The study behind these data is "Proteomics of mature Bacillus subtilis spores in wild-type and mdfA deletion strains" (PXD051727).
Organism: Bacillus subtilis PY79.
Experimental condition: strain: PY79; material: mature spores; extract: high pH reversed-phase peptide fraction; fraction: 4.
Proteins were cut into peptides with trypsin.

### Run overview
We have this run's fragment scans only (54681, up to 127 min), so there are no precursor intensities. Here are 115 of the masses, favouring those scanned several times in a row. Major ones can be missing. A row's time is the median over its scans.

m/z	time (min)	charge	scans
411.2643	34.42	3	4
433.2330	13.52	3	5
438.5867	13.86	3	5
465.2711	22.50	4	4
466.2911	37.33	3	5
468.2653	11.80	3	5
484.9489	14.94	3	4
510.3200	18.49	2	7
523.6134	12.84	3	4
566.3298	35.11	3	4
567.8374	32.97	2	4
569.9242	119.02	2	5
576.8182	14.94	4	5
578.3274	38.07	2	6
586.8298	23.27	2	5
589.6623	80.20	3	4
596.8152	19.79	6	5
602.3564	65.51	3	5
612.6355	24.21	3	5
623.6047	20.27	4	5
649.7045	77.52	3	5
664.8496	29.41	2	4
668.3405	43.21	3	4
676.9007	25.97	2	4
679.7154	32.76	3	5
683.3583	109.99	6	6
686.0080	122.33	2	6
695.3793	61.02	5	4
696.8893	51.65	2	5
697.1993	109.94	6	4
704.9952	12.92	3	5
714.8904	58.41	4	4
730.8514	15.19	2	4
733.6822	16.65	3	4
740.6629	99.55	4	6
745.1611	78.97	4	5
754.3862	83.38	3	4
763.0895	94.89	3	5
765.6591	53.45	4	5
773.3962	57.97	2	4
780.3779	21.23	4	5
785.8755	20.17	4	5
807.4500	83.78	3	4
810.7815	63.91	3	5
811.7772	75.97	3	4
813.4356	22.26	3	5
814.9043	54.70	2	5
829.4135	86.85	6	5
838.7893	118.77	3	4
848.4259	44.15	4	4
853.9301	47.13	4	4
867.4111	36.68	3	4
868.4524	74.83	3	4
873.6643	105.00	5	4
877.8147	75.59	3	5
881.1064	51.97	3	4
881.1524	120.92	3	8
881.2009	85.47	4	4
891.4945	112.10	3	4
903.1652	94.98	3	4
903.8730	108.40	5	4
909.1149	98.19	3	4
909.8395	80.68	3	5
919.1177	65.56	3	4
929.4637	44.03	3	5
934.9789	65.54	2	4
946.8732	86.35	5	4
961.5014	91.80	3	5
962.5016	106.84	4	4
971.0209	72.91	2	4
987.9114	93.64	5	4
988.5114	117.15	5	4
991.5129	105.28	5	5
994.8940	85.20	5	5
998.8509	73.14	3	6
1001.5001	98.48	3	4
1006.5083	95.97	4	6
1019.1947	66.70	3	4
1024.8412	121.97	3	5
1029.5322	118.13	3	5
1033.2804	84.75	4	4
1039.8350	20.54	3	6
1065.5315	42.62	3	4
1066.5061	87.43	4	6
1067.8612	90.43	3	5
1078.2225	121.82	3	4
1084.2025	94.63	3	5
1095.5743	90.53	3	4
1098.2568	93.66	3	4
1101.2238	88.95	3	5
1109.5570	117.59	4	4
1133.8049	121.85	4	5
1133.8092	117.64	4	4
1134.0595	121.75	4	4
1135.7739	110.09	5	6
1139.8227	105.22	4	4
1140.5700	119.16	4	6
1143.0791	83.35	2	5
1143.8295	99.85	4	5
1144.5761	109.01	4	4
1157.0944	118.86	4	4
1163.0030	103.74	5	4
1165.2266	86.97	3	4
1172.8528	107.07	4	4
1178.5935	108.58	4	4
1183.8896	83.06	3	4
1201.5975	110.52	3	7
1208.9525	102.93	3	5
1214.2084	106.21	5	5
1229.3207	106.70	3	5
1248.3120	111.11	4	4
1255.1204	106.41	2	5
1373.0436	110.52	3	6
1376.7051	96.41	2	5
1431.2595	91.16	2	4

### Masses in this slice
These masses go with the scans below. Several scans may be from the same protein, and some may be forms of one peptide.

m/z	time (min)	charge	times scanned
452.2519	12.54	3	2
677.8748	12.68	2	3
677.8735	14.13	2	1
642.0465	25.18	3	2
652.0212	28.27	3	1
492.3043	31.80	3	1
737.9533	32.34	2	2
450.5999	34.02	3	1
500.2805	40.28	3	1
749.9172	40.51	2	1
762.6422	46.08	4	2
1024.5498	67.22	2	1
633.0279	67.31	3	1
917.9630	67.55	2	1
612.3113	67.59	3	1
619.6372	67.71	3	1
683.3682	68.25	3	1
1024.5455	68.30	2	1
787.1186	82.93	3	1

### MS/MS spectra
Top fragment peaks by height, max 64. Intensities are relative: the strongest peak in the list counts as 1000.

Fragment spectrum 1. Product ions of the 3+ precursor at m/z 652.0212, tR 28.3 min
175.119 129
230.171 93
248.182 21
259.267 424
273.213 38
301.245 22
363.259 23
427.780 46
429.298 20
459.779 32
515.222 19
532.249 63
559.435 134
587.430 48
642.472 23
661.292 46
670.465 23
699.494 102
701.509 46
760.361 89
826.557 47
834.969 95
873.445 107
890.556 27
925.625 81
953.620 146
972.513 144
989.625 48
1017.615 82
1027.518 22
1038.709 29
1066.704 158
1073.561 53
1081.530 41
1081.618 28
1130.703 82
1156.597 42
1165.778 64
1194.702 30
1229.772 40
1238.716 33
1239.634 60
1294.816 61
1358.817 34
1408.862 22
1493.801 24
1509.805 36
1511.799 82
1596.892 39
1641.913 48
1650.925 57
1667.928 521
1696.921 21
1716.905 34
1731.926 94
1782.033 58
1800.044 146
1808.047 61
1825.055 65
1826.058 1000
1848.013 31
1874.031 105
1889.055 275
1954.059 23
Best hit: (tmt)-K(tmt)M(ox)M(ox)TVIVENQDR
Confidence: firm, 99%
Other possibilities: none in contention
What each peak is: 175.119: y1 | 230.171: cleaved tag | 515.222: y4-NH3 | 532.249: y4 | 559.435: a1 | 587.430: b1 | 661.292: y5 | 670.465: b2-CH4SO | 760.361: y6 | 873.445: y7 | 972.513: y8 | 1017.615: b5-CH4SO | 1073.561: y9 | 1081.618: b5 | 1130.703: b6-CH4SO | 1156.597: y10-CH4SO | 1194.702: b6 | 1229.772: b7-CH4SO | 1358.817: b8-CH4SO | 1954.059: precursor

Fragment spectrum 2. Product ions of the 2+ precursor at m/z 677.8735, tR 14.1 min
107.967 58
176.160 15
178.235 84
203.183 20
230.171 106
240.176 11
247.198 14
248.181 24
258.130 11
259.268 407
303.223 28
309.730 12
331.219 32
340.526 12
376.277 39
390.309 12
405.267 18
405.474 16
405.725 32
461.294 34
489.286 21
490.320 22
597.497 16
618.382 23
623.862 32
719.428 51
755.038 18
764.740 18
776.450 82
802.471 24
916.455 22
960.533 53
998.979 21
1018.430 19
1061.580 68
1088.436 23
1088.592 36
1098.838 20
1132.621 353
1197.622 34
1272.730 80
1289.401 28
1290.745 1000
Best hit: (tmt)-TGTM(ox)TQNK(tmt)
Confidence: good, 90%
Other possibilities: none in contention
What each peak is: 230.171: cleaved tag | 303.223: a1 | 331.219: b1 | 376.277: y1 | 461.294: a3 | 489.286: b3 | 490.320: y2 | 618.382: y3 | 719.428: y4 | 960.533: y7-CH4SO

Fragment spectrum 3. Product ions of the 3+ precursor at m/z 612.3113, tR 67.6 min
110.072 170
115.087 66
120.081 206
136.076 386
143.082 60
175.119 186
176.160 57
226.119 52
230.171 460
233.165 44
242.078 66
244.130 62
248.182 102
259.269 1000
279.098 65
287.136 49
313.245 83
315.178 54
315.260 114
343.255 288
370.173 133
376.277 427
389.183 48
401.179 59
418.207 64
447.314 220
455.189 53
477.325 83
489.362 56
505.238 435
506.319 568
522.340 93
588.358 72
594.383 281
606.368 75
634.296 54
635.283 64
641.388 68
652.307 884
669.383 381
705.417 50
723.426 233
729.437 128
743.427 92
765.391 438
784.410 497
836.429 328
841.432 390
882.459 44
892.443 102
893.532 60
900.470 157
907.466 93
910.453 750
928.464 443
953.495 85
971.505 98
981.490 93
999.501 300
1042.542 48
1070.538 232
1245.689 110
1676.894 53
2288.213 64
Best hit: (tmt)-IYYDGSAALFSNER
Confidence: firm, 99%
Other possibilities: none in contention
What each peak is: 115.087: AA-CO internal | 120.081: imm. F | 136.076: imm. Y | 143.082: AA internal | 175.119: y1 | 230.171: cleaved tag | 279.098: YD internal | 287.136: y2-NH3 | 315.260: a1 | 343.255: b1 | 401.179: y3-NH3 | 418.207: y3 | 505.238: y4 | 506.319: b2 | 634.296: y5-H2O | 635.283: y5-NH3 | 641.388: a3 | 652.307: y5 | 669.383: b3 | 765.391: y6 | 784.410: b4 | 836.429: y7 | 841.432: b5 | 900.470: a6 | 907.466: y8 | 910.453: b6-H2O | 928.464: b6 | 971.505: a7 | 981.490: b7-H2O | 999.501: b7 | 1042.542: a8 | 1070.538: b8

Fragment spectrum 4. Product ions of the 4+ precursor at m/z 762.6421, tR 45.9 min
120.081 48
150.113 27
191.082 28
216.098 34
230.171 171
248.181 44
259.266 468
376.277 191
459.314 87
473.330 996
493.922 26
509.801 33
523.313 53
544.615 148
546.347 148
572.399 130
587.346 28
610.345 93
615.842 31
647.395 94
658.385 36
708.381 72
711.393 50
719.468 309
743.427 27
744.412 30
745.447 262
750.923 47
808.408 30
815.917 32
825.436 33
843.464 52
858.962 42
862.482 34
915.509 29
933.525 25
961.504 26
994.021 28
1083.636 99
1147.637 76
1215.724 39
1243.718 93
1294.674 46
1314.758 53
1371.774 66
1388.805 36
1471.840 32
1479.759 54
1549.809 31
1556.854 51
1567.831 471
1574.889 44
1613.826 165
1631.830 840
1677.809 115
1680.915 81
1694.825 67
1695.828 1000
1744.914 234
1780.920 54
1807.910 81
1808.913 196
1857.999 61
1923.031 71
Best hit: (tmt)-MK(tmt)FHEM(diox)GQTDLLEATNTSM(ox)K(tmt)
Confidence: fair, 65%
Other possibilities: (tmt)-M(diox)K(tmt)FHEMGQTDLLEATNTSM(ox)K(tmt), speculative, 25%
Positional isomers that this scan does not fully resolve.
What each peak is under the best match: 120.081: imm. F | 230.171: cleaved tag | 376.277: y1 | 459.314: y2-CH4SO | 493.922: b8 3+ | 523.313: y2 | 546.347: y3-CH4SO | 610.345: y3 | 647.395: y4-CH4SO | 711.393: y4 | 808.408: y5-NH3 | 825.436: y5 | 862.482: y6-CH4SO | 933.525: y7-CH4SO | 961.504: b12 2+ | 1294.674: b6 | 1479.759: b8 | 1677.809: b10-H2O | 1695.828: b10 | 1780.920: a11 | 1808.913: b11

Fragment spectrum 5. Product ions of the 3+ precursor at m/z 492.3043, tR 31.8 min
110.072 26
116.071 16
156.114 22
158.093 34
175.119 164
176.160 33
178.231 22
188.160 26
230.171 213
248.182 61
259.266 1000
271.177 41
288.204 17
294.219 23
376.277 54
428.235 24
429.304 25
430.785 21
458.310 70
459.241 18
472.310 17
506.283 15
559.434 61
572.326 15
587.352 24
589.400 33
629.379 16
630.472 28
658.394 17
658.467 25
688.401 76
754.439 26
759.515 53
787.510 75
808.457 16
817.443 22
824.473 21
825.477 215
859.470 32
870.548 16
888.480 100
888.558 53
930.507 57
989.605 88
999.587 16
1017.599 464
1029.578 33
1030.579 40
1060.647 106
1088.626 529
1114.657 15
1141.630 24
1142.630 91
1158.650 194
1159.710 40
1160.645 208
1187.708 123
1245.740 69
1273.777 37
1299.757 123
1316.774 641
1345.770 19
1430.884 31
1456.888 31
Best hit: (tmt)-K(tmt)AETEAVLR
Confidence: firm, 99%
Other possibilities: none in contention
What each peak is: 158.093: y1-NH3 | 175.119: y1 | 230.171: cleaved tag | 271.177: y2-NH3 | 288.204: y2 | 294.219: b1 2+ | 458.310: y4 | 559.434: a1 | 587.352: y5 | 630.472: a2 | 658.467: b2 | 688.401: y6 | 759.515: a3 | 787.510: b3 | 817.443: y7 | 870.548: b4-H2O | 888.480: y8 | 888.558: b4 | 989.605: a5 | 999.587: b5-H2O | 1017.599: b5 | 1159.710: a7 | 1187.708: b7

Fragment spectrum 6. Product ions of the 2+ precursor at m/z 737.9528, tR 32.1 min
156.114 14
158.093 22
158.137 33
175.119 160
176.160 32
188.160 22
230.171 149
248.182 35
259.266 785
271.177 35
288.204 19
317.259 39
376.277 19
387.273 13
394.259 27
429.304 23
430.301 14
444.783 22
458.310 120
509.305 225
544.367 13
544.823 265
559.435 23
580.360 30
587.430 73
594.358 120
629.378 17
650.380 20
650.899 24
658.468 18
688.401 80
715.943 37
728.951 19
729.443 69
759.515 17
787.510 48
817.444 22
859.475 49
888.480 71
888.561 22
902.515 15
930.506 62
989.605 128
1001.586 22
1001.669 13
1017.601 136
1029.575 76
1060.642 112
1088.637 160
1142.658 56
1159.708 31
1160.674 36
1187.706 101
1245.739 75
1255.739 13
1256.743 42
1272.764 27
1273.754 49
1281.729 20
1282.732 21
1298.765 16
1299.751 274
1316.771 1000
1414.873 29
Same neutral mass as scan 5, at another charge and at about the same time. The peaks in common include scan 5's b5, b7, y1, y2, y4, y6, y7 and y8.
Best hit: (tmt)-K(tmt)AETEAVLR
Confidence: firm, 99%
Other possibilities: none in contention
What each peak is: 158.093: y1-NH3 | 175.119: y1 | 230.171: cleaved tag | 271.177: y2-NH3 | 288.204: y2 | 387.273: y3 | 444.783: b4 2+ | 458.310: y4 | 509.305: b5 2+ | 544.823: b6 2+ | 559.435: a1 | 587.430: b1 | 594.358: b7 2+ | 650.899: b8 2+ | 658.468: b2 | 688.401: y6 | 728.951: precursor-H2O 2+ | 729.443: precursor-NH3 2+ | 759.515: a3 | 787.510: b3 | 817.444: y7 | 888.480: y8 | 888.561: b4 | 989.605: a5 | 1017.601: b5 | 1060.642: a6 | 1088.637: b6 | 1159.708: a7 | 1187.706: b7

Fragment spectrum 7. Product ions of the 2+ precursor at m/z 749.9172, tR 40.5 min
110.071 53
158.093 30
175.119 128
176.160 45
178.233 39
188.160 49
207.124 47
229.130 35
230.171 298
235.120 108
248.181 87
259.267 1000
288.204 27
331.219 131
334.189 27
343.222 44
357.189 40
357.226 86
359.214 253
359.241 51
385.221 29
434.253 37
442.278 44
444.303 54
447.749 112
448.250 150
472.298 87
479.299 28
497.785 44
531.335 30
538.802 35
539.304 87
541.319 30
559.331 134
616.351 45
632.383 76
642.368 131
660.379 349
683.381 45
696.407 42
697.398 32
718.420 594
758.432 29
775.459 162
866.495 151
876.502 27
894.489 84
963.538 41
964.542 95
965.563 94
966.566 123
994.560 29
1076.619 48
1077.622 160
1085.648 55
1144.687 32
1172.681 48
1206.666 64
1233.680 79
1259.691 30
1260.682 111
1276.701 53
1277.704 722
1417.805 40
Best hit: (tmt)-ELSTPHVM(ox)ALR
Confidence: firm, 99%
Other possibilities: none in contention
What each peak is: 110.071: imm. H | 158.093: y1-NH3 | 175.119: y1 | 230.171: cleaved tag | 288.204: y2 | 331.219: a1 | 334.189: PHV internal | 359.214: b1 | 359.241: y3 | 442.278: y4-CH4SO | 444.303: a2 | 447.749: b6 2+ | 472.298: b2 | 531.335: a3 | 541.319: b3-H2O | 559.331: b3 | 632.383: a4 | 642.368: b4-H2O | 660.379: b4 | 775.459: y7-CH4SO | 866.495: a6 | 876.502: y8-CH4SO | 894.489: b6 | 963.538: y9-CH4SO | 1076.619: y10-CH4SO

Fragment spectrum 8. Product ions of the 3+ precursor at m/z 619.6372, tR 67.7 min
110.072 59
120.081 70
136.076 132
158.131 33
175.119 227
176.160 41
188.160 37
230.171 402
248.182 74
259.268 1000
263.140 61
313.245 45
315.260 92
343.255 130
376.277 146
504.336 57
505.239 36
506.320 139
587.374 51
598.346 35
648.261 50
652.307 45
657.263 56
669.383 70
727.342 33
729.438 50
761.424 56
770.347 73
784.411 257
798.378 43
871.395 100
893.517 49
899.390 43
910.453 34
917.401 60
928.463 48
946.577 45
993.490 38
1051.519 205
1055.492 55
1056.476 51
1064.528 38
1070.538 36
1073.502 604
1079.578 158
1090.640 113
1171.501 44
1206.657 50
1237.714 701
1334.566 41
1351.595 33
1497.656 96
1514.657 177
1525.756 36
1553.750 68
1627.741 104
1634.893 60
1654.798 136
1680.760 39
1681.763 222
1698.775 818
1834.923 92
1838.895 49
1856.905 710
Best hit: none found

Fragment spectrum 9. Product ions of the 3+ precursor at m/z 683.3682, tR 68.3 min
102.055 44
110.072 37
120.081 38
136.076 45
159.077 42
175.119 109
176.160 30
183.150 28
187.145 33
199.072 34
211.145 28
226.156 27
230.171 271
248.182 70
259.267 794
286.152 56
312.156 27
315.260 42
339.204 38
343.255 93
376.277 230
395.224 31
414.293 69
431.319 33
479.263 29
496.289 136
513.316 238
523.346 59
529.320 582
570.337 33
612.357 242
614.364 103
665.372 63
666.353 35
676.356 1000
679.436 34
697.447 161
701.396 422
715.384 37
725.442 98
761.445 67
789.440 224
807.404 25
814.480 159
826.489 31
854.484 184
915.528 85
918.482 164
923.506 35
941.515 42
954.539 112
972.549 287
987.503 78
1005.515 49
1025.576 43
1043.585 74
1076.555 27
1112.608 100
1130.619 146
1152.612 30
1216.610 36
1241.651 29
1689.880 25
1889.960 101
Best hit: (tmt)-IADM(ox)LESAGTLSTPLQR
Confidence: firm, 99%
Other possibilities: none in contention
What each peak is: 102.055: imm. E | 159.077: SA internal | 175.119: y1 | 183.150: PL-CO internal | 211.145: PL internal | 230.171: cleaved tag | 286.152: y2-NH3 | 315.260: a1 | 339.204: PLQ internal | 343.255: b1 | 414.293: b2 | 496.289: y4-NH3 | 513.316: y4 | 529.320: b3 | 612.357: b4-CH4SO | 614.364: y5 | 676.356: b4 | 701.396: y6 | 725.442: b5-CH4SO | 761.445: a5 | 789.440: b5 | 814.480: y7 | 854.484: b6-CH4SO | 915.528: y8 | 918.482: b6 | 941.515: b7-CH4SO | 954.539: y9-H2O | 972.549: y9 | 987.503: b7-H2O | 1005.515: b7 | 1025.576: y10-H2O | 1043.585: y10 | 1076.555: b8 | 1112.608: y11-H2O | 1130.619: y11 | 1216.610: b10-H2O | 1241.651: y12-H2O

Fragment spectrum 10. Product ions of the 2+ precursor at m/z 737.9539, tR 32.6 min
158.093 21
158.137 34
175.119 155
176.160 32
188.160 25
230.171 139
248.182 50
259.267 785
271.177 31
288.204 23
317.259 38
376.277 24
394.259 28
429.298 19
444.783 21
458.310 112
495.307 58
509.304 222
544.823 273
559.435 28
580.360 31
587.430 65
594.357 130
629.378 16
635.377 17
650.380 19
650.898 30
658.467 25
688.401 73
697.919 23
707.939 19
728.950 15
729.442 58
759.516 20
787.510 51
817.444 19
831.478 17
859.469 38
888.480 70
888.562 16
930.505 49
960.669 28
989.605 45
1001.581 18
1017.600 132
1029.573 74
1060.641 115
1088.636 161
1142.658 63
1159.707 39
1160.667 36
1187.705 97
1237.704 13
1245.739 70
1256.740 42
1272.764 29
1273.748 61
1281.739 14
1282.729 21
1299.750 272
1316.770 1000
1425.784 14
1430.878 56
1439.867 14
The same neutral mass as scan 5, at another charge. Shared peaks include scan 5's b5, b7, y1, y2, y4, y6, y7 and y8.
Best hit: (tmt)-K(tmt)AETEAVLR
Confidence: firm, 99%
Other possibilities: none in contention
What each peak is: 158.093: y1-NH3 | 175.119: y1 | 230.171: cleaved tag | 271.177: y2-NH3 | 288.204: y2 | 444.783: b4 2+ | 458.310: y4 | 509.304: b5 2+ | 544.823: b6 2+ | 559.435: a1 | 587.430: b1 | 594.357: b7 2+ | 650.898: b8 2+ | 658.467: b2 | 688.401: y6 | 728.950: precursor-H2O 2+ | 729.442: precursor-NH3 2+ | 759.516: a3 | 787.510: b3 | 817.444: y7 | 888.480: y8 | 888.562: b4 | 989.605: a5 | 1017.600: b5 | 1060.641: a6 | 1088.636: b6 | 1159.707: a7 | 1187.705: b7

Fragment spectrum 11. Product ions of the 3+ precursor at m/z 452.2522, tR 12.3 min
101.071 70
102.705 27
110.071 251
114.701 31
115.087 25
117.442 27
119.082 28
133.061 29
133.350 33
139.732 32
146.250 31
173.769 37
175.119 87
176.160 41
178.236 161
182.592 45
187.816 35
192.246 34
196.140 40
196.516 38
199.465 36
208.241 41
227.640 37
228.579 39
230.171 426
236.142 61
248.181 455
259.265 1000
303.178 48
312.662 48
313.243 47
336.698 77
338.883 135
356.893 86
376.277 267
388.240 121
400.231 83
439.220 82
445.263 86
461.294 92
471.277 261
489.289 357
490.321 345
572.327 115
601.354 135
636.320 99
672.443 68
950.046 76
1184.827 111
The same neutral mass as scan 2, at another charge, but 2 min earlier. The peaks in common include scan 2's b3, y1 and y2.
Best hit: (tmt)-TGTM(ox)TQNK(tmt)
Confidence: firm, 99%
Other possibilities: none in contention
What each peak is: 101.071: imm. Q | 230.171: cleaved tag | 376.277: y1 | 388.240: b2 | 461.294: a3 | 471.277: b3-H2O | 489.289: b3 | 490.321: y2 | 572.327: b4-CH4SO | 601.354: y3-NH3 | 636.320: b4

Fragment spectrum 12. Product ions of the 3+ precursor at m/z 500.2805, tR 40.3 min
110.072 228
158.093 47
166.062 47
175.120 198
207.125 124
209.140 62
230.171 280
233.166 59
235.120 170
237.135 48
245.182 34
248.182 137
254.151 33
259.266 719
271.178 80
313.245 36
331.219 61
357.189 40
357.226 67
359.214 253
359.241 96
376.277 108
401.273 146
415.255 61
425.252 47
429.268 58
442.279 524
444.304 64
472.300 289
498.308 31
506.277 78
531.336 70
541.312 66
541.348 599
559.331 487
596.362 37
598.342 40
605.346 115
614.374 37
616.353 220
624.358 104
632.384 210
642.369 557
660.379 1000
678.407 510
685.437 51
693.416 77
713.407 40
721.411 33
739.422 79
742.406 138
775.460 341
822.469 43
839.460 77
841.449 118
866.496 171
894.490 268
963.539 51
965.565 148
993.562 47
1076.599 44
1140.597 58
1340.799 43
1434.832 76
Same neutral mass as scan 7, in a different charge state and at about the same time. Recurring here: that scan's b1, b2, b3, b4, b6, y1 and y3.
Best hit: (tmt)-ELSTPHVM(ox)ALR
Confidence: firm, 99%
Other possibilities: none in contention
What each peak is: 110.072: imm. H | 158.093: y1-NH3 | 175.120: y1 | 207.125: PH-CO internal | 209.140: HV-CO internal | 230.171: cleaved tag | 235.120: PH internal | 237.135: HV internal | 271.178: y2-NH3 | 331.219: a1 | 359.214: b1 | 359.241: y3 | 442.279: y4-CH4SO | 444.304: a2 | 472.300: b2 | 506.277: y4 | 531.336: a3 | 541.348: y5-CH4SO | 559.331: b3 | 605.346: y5 | 632.384: a4 | 642.369: b4-H2O | 660.379: b4 | 678.407: y6-CH4SO | 739.422: b5-H2O | 742.406: y6 | 775.460: y7-CH4SO | 839.460: y7 | 866.496: a6 | 894.490: b6 | 963.539: y9-CH4SO | 965.565: a7 | 993.562: b7 | 1076.599: b8-CH4SO | 1140.597: b8

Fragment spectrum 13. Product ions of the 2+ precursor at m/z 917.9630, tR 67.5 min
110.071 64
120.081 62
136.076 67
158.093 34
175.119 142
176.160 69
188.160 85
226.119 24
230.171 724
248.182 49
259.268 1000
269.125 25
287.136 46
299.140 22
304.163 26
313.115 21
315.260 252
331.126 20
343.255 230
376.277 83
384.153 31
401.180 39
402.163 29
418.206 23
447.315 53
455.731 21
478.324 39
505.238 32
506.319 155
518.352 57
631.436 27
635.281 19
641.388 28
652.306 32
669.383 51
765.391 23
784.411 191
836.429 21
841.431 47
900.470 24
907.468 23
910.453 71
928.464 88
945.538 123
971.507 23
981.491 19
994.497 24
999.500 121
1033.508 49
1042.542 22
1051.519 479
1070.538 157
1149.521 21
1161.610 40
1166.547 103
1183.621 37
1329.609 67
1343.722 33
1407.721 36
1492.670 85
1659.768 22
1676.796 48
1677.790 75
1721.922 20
Same neutral mass as scan 3, in a different charge state and at about the same time. Recurring here: scan 3's b8, y1, y3, y4, y5, y6, y7 and y8.
Best hit: (tmt)-IYYDGSAALFSNER
Confidence: firm, 99%
Other possibilities: none in contention
What each peak is: 120.081: imm. F | 136.076: imm. Y | 158.093: y1-NH3 | 175.119: y1 | 230.171: cleaved tag | 287.136: y2-NH3 | 304.163: y2 | 313.115: SNE-H2O internal | 315.260: a1 | 331.126: SNE internal | 343.255: b1 | 401.180: y3-NH3 | 418.206: y3 | 478.324: a2 | 505.238: y4 | 506.319: b2 | 635.281: y5-NH3 | 641.388: a3 | 652.306: y5 | 669.383: b3 | 765.391: y6 | 784.411: b4 | 836.429: y7 | 841.431: b5 | 900.470: a6 | 907.468: y8 | 910.453: b6-H2O | 928.464: b6 | 971.507: a7 | 981.491: b7-H2O | 994.497: y9 | 999.500: b7 | 1033.508: y10-H2O | 1042.542: a8 | 1051.519: y10 | 1070.538: b8 | 1149.521: y11-NH3 | 1166.547: y11 | 1183.621: b9 | 1329.609: y12 | 1492.670: y13

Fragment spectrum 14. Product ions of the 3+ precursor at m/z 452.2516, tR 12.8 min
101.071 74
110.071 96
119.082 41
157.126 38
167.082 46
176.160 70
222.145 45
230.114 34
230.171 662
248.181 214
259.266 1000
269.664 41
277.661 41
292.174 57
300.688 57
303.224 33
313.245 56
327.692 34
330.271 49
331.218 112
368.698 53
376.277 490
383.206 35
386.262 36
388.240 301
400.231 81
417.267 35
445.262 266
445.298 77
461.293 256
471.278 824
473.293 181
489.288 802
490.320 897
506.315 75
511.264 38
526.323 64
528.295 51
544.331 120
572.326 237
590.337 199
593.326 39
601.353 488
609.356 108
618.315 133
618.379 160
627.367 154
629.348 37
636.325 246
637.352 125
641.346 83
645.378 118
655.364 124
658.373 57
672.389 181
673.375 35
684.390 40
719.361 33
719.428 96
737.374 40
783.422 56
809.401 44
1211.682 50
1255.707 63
The same neutral mass as scan 2, in a different charge state. Shared peaks include that scan's b1, b3, y1, y2, y3 and y4.
Best hit: (tmt)-TGTM(ox)TQNK(tmt)
Confidence: firm, 99%
Other possibilities: none in contention
What each peak is: 101.071: imm. Q | 230.114: TQ internal | 230.171: cleaved tag | 303.224: a1 | 331.218: b1 | 376.277: y1 | 388.240: b2 | 461.293: a3 | 471.278: b3-H2O | 473.293: y2-NH3 | 489.288: b3 | 490.320: y2 | 572.326: b4-CH4SO | 601.353: y3-NH3 | 618.315: b4-H2O | 618.379: y3 | 636.325: b4 | 673.375: b5-CH4SO | 719.361: b5-H2O | 719.428: y4 | 737.374: b5

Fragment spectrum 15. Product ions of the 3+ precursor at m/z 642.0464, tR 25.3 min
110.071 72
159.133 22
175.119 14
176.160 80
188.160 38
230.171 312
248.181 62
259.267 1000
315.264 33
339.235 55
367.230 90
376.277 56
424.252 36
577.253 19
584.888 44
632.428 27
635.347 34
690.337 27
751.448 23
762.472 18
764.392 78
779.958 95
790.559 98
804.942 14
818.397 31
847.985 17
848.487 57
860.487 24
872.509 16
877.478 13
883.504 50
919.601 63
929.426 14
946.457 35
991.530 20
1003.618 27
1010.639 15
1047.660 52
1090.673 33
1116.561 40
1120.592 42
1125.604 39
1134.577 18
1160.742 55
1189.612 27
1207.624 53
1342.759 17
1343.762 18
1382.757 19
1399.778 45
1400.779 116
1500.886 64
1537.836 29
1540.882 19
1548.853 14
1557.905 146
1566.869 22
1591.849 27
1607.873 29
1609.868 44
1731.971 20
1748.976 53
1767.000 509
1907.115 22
Best hit: (tmt)-HGPNELQEGK(tmt)K(tmt)
Confidence: firm, 99%
Other possibilities: none in contention
What each peak is: 110.071: imm. H | 230.171: cleaved tag | 339.235: a1 | 367.230: b1 | 376.277: y1 | 424.252: b2 | 635.347: b4 | 764.392: b5 | 790.559: y3 | 877.478: b6 | 919.601: y4 | 1047.660: y5 | 1116.561: b8-H2O | 1134.577: b8 | 1160.742: y6 | 1500.886: y9 | 1540.882: y10-NH3 | 1548.853: b10 | 1557.905: y10

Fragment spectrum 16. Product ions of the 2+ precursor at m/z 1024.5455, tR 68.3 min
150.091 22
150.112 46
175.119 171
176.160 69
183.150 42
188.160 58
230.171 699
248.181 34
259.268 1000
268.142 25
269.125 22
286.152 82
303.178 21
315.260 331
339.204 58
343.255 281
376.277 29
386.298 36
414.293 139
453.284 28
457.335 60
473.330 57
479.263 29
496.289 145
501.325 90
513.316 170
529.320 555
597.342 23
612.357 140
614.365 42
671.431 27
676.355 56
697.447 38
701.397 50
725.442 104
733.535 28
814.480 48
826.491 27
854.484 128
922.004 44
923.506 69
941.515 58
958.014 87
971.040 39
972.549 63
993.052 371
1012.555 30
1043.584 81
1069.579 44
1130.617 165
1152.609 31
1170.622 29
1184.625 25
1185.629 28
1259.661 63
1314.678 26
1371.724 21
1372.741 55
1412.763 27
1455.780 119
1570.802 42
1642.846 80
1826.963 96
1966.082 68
The same neutral mass as scan 9, in a different charge state and at about the same time. Shared peaks include scan 9's y1, y4, y5, y6, y7, y9, y10 and y11.
Best hit: (tmt)-IADM(ox)LESAGTLSTPLQR
Confidence: firm, 99%
Other possibilities: none in contention
What each peak is: 175.119: y1 | 230.171: cleaved tag | 286.152: y2-NH3 | 303.178: y2 | 315.260: a1 | 339.204: PLQ internal | 343.255: b1 | 386.298: a2 | 414.293: b2 | 496.289: y4-NH3 | 501.325: a3 | 513.316: y4 | 529.320: b3 | 597.342: y5-NH3 | 612.357: b4-CH4SO | 614.365: y5 | 676.355: b4 | 701.397: y6 | 725.442: b5-CH4SO | 814.480: y7 | 854.484: b6-CH4SO | 941.515: b7-CH4SO | 972.549: y9 | 1012.555: b8-CH4SO | 1043.584: y10 | 1069.579: b9-CH4SO | 1130.617: y11 | 1170.622: b10-CH4SO | 1259.661: y12 | 1372.741: y13 | 1455.780: y14-CH4SO | 1570.802: y15-CH4SO

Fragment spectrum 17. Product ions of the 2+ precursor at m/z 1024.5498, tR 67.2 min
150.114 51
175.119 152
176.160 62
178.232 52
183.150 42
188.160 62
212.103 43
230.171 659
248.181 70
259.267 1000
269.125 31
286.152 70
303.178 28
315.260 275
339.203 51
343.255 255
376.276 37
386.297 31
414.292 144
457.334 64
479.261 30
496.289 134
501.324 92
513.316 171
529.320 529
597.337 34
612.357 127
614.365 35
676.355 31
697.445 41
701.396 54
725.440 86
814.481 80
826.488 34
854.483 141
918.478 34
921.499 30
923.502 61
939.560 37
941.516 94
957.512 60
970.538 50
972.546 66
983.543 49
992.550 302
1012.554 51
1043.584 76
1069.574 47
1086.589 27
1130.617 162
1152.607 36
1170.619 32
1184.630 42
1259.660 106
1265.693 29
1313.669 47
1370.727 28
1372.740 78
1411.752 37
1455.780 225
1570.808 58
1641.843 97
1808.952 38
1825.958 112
Same neutral mass as scan 9, in a different charge state. Recurring here: scan 9's y1, y4, y5, y6, y7, y9, y10 and y11.
Best hit: (tmt)-IADM(ox)LESAGTLSTPLQR
Confidence: firm, 99%
Other possibilities: none in contention
What each peak is: 175.119: y1 | 230.171: cleaved tag | 286.152: y2-NH3 | 303.178: y2 | 315.260: a1 | 339.203: PLQ internal | 343.255: b1 | 386.297: a2 | 414.292: b2 | 496.289: y4-NH3 | 501.324: a3 | 513.316: y4 | 529.320: b3 | 597.337: y5-NH3 | 612.357: b4-CH4SO | 614.365: y5 | 676.355: b4 | 701.396: y6 | 725.440: b5-CH4SO | 814.481: y7 | 854.483: b6-CH4SO | 918.478: b6 | 941.516: b7-CH4SO | 972.546: y9 | 992.550: precursor-CH4SO 2+ | 1012.554: b8-CH4SO | 1043.584: y10 | 1069.574: b9-CH4SO | 1130.617: y11 | 1170.619: b10-CH4SO | 1259.660: y12 | 1372.740: y13 | 1455.780: y14-CH4SO | 1570.808: y15-CH4SO | 1641.843: y16-CH4SO

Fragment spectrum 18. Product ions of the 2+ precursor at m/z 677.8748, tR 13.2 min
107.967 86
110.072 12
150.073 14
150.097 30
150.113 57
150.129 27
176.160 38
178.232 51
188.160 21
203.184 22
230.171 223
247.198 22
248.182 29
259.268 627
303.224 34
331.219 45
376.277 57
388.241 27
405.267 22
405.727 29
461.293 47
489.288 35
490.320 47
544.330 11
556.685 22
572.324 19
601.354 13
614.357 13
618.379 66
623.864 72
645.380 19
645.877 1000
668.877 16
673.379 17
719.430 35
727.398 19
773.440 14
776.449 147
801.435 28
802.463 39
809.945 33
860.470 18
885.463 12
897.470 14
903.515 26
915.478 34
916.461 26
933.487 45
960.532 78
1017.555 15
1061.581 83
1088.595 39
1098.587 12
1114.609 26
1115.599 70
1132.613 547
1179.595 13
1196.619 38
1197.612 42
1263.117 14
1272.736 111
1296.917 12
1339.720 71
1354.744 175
Same neutral mass as scan 11, at another charge. Shared peaks include that scan's b2, b3, y1 and y2.
Best hit: (tmt)-TGTM(ox)TQNK(tmt)
Confidence: good, 90%
Other possibilities: none in contention
What each peak is: 230.171: cleaved tag | 303.224: a1 | 331.219: b1 | 376.277: y1 | 388.241: b2 | 461.293: a3 | 489.288: b3 | 490.320: y2 | 572.324: b4-CH4SO | 601.354: y3-NH3 | 618.379: y3 | 645.877: precursor-CH4SO 2+ | 668.877: precursor-H2O 2+ | 673.379: b5-CH4SO | 719.430: y4 | 801.435: b6-CH4SO | 802.463: y5-CH4SO | 903.515: y6-CH4SO | 915.478: b7-CH4SO | 960.532: y7-CH4SO | 1354.744: precursor

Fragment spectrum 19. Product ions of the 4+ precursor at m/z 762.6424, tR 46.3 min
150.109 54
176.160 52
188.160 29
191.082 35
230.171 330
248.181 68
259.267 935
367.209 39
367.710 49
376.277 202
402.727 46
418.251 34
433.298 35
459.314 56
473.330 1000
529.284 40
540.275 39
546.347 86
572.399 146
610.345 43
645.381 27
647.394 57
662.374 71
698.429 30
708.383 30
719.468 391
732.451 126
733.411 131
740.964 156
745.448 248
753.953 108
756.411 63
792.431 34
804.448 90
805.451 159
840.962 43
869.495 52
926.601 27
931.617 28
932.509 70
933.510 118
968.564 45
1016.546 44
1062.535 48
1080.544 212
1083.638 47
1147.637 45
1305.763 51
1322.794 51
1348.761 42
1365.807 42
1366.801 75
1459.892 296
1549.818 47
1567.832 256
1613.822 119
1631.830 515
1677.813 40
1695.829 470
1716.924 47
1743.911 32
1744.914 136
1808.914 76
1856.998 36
Best hit: (tmt)-MK(tmt)FHEM(diox)GQTDLLEATNTSM(ox)K(tmt)
Confidence: speculative, 20%
Other possibilities: (tmt)-M(diox)K(tmt)FHEMGQTDLLEATNTSM(ox)K(tmt), speculative, 15%
Positional isomers that this scan does not fully resolve.
What each peak is under the best match: 230.171: cleaved tag | 376.277: y1 | 459.314: y2-CH4SO | 546.347: y3-CH4SO | 610.345: y3 | 647.394: y4-CH4SO | 1677.813: b10-H2O | 1695.829: b10 | 1808.914: b11

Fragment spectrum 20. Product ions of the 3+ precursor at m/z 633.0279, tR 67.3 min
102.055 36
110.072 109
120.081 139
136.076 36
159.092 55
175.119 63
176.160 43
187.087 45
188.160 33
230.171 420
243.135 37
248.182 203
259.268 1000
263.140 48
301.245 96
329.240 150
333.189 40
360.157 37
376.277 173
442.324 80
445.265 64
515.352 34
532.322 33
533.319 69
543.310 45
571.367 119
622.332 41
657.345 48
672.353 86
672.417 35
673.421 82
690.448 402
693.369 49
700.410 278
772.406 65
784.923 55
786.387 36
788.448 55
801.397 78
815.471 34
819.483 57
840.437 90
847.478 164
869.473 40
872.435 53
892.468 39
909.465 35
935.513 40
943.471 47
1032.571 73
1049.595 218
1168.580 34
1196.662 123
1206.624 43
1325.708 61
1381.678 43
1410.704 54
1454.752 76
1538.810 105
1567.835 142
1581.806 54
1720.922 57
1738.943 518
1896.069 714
Best hit: (tmt)-VIEEFPFDSARK(tmt) via the M+1 peak
Confidence: firm, 99%
Other possibilities: none in contention
What each peak is: 102.055: imm. E | 120.081: imm. F | 230.171: cleaved tag | 301.245: a1 | 329.240: b1 | 360.157: PFD internal | 376.277: y1 | 442.324: b2 | 515.352: y2-NH3 | 571.367: b3 | 672.417: a4 | 673.421: y4-NH3 | 690.448: y4 | 700.410: b4 | 788.448: y5-NH3 | 819.483: a5 | 847.478: b5 | 935.513: y6-NH3 | 1032.571: y7-NH3 | 1049.595: y7 | 1196.662: y8 | 1206.624: b8 | 1325.708: y9 | 1454.752: y10 | 1567.835: y11 | 1896.069: precursor

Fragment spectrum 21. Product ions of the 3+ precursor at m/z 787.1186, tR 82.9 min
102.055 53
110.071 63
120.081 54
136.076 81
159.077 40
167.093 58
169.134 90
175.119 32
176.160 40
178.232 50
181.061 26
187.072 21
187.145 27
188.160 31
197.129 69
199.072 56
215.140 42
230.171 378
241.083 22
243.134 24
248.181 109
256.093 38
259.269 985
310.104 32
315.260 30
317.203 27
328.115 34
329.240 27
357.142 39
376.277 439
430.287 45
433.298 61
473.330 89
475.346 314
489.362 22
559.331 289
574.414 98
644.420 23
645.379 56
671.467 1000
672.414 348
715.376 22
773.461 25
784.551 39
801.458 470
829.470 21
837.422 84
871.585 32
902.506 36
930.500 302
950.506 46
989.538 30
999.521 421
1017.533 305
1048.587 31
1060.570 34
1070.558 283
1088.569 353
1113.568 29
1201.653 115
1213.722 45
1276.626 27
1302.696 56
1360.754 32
Best hit: (tmt)-SLEIEESALTGESIPVVK(tmt)
Confidence: firm, 99%
Other possibilities: none in contention
What each peak is: 102.055: imm. E | 159.077: SA internal | 169.134: PV-CO internal | 187.072: GE internal | 187.145: LT-CO internal | 197.129: PV internal | 215.140: LT internal | 230.171: cleaved tag | 243.134: LE internal | 317.203: b1 | 376.277: y1 | 430.287: b2 | 475.346: y2 | 559.331: b3 | 574.414: y3 | 644.420: a4 | 671.467: y4 | 672.414: b4 | 773.461: a5 | 784.551: y5 | 801.458: b5 | 871.585: y6 | 902.506: a6 | 930.500: b6 | 989.538: a7 | 999.521: b7-H2O | 1017.533: b7 | 1060.570: a8 | 1070.558: b8-H2O | 1088.569: b8 | 1201.653: b9 | 1302.696: b10

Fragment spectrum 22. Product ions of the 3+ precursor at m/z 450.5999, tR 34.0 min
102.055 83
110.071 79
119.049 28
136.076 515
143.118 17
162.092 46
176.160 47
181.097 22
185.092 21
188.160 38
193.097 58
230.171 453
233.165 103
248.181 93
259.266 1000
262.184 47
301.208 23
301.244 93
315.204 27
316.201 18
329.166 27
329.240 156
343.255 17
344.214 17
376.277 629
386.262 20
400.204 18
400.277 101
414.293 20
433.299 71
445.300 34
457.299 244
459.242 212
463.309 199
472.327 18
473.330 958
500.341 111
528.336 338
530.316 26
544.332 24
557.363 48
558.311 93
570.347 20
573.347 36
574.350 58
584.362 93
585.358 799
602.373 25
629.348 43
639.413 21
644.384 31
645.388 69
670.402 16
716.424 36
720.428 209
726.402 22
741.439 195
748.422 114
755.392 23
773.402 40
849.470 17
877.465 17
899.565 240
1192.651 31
Best hit: (tmt)-VAGAGYEPK(tmt)
Confidence: firm, 99%
Other possibilities: none in contention
What each peak is: 102.055: imm. E | 136.076: imm. Y | 230.171: cleaved tag | 301.244: a1 | 329.240: b1 | 376.277: y1 | 400.277: b2 | 457.299: b3 | 473.330: y2 | 500.341: a4 | 528.336: b4 | 557.363: a5 | 584.362: y3-H2O | 585.358: b5 | 602.373: y3 | 720.428: a6 | 748.422: b6 | 849.470: a7 | 877.465: b7

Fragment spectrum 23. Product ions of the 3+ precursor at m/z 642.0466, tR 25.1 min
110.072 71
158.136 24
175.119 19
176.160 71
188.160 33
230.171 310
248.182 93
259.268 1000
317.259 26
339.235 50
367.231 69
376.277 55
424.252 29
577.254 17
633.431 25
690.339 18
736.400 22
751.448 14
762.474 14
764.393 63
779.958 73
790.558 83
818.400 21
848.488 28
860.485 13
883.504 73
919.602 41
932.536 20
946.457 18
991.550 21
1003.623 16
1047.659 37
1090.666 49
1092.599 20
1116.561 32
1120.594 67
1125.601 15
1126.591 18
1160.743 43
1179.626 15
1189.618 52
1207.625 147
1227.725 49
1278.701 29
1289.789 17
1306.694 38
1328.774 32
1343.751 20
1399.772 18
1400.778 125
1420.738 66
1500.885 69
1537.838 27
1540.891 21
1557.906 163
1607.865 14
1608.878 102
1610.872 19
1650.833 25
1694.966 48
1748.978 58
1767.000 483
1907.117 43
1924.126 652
The same precursor as scan 15 and at about the same time. Shared peaks include scan 15's b5, y1, y3, y4, y5, y6, y9 and y10.
Best hit: (tmt)-HGPNELQEGK(tmt)K(tmt)
Confidence: firm, 99%
Other possibilities: none in contention
What each peak is: 110.072: imm. H | 230.171: cleaved tag | 339.235: a1 | 367.231: b1 | 376.277: y1 | 424.252: b2 | 736.400: a5 | 764.393: b5 | 790.558: y3 | 919.602: y4 | 1047.659: y5 | 1116.561: b8-H2O | 1160.743: y6 | 1289.789: y7 | 1500.885: y9 | 1540.891: y10-NH3 | 1557.906: y10 | 1924.126: precursor

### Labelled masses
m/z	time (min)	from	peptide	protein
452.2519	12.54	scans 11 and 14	(tmt)-TGTM(ox)TQNK(tmt)	yloB
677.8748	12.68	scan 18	(tmt)-TGTM(ox)TQNK(tmt)	yloB
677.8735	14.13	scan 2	(tmt)-TGTM(ox)TQNK(tmt)	yloB
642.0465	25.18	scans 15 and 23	(tmt)-HGPNELQEGK(tmt)K(tmt)	yloB
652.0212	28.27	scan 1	(tmt)-K(tmt)M(ox)M(ox)TVIVENQDR	yloB
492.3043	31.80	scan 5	(tmt)-K(tmt)AETEAVLR	yloB
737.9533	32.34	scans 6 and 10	(tmt)-K(tmt)AETEAVLR	yloB
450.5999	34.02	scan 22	(tmt)-VAGAGYEPK(tmt)	yloB
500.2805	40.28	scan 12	(tmt)-ELSTPHVM(ox)ALR	yloB
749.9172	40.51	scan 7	(tmt)-ELSTPHVM(ox)ALR	yloB
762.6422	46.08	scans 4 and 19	(tmt)-MK(tmt)FHEM(diox)GQTDLLEATNTSM(ox)K(tmt) (site uncertain)	yloB
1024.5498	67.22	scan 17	(tmt)-IADM(ox)LESAGTLSTPLQR	yloB
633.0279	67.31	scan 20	(tmt)-VIEEFPFDSARK(tmt) via the M+1 peak	yloB
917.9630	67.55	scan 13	(tmt)-IYYDGSAALFSNER	yloB
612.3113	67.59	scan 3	(tmt)-IYYDGSAALFSNER	yloB
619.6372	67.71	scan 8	unknown	-
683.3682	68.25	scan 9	(tmt)-IADM(ox)LESAGTLSTPLQR	yloB
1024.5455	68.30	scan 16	(tmt)-IADM(ox)LESAGTLSTPLQR	yloB
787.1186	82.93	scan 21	(tmt)-SLEIEESALTGESIPVVK(tmt)	yloB

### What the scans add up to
- Scans 1, 2, 3, 4, 5, 6, 7, 9, 10, 11, 12, 13, 14, 15, 16, 17, 18, 20, 21, 22 and 23: 11 peptides of Calcium-transporting ATPase (yloB, O34431). These scans cover residues 1-20, 35-45, 110-120, 157-174, 220-236, 328-335, 350-358, 429-451 and 471-493 of its 890 residues. Scan 19 may belong here too.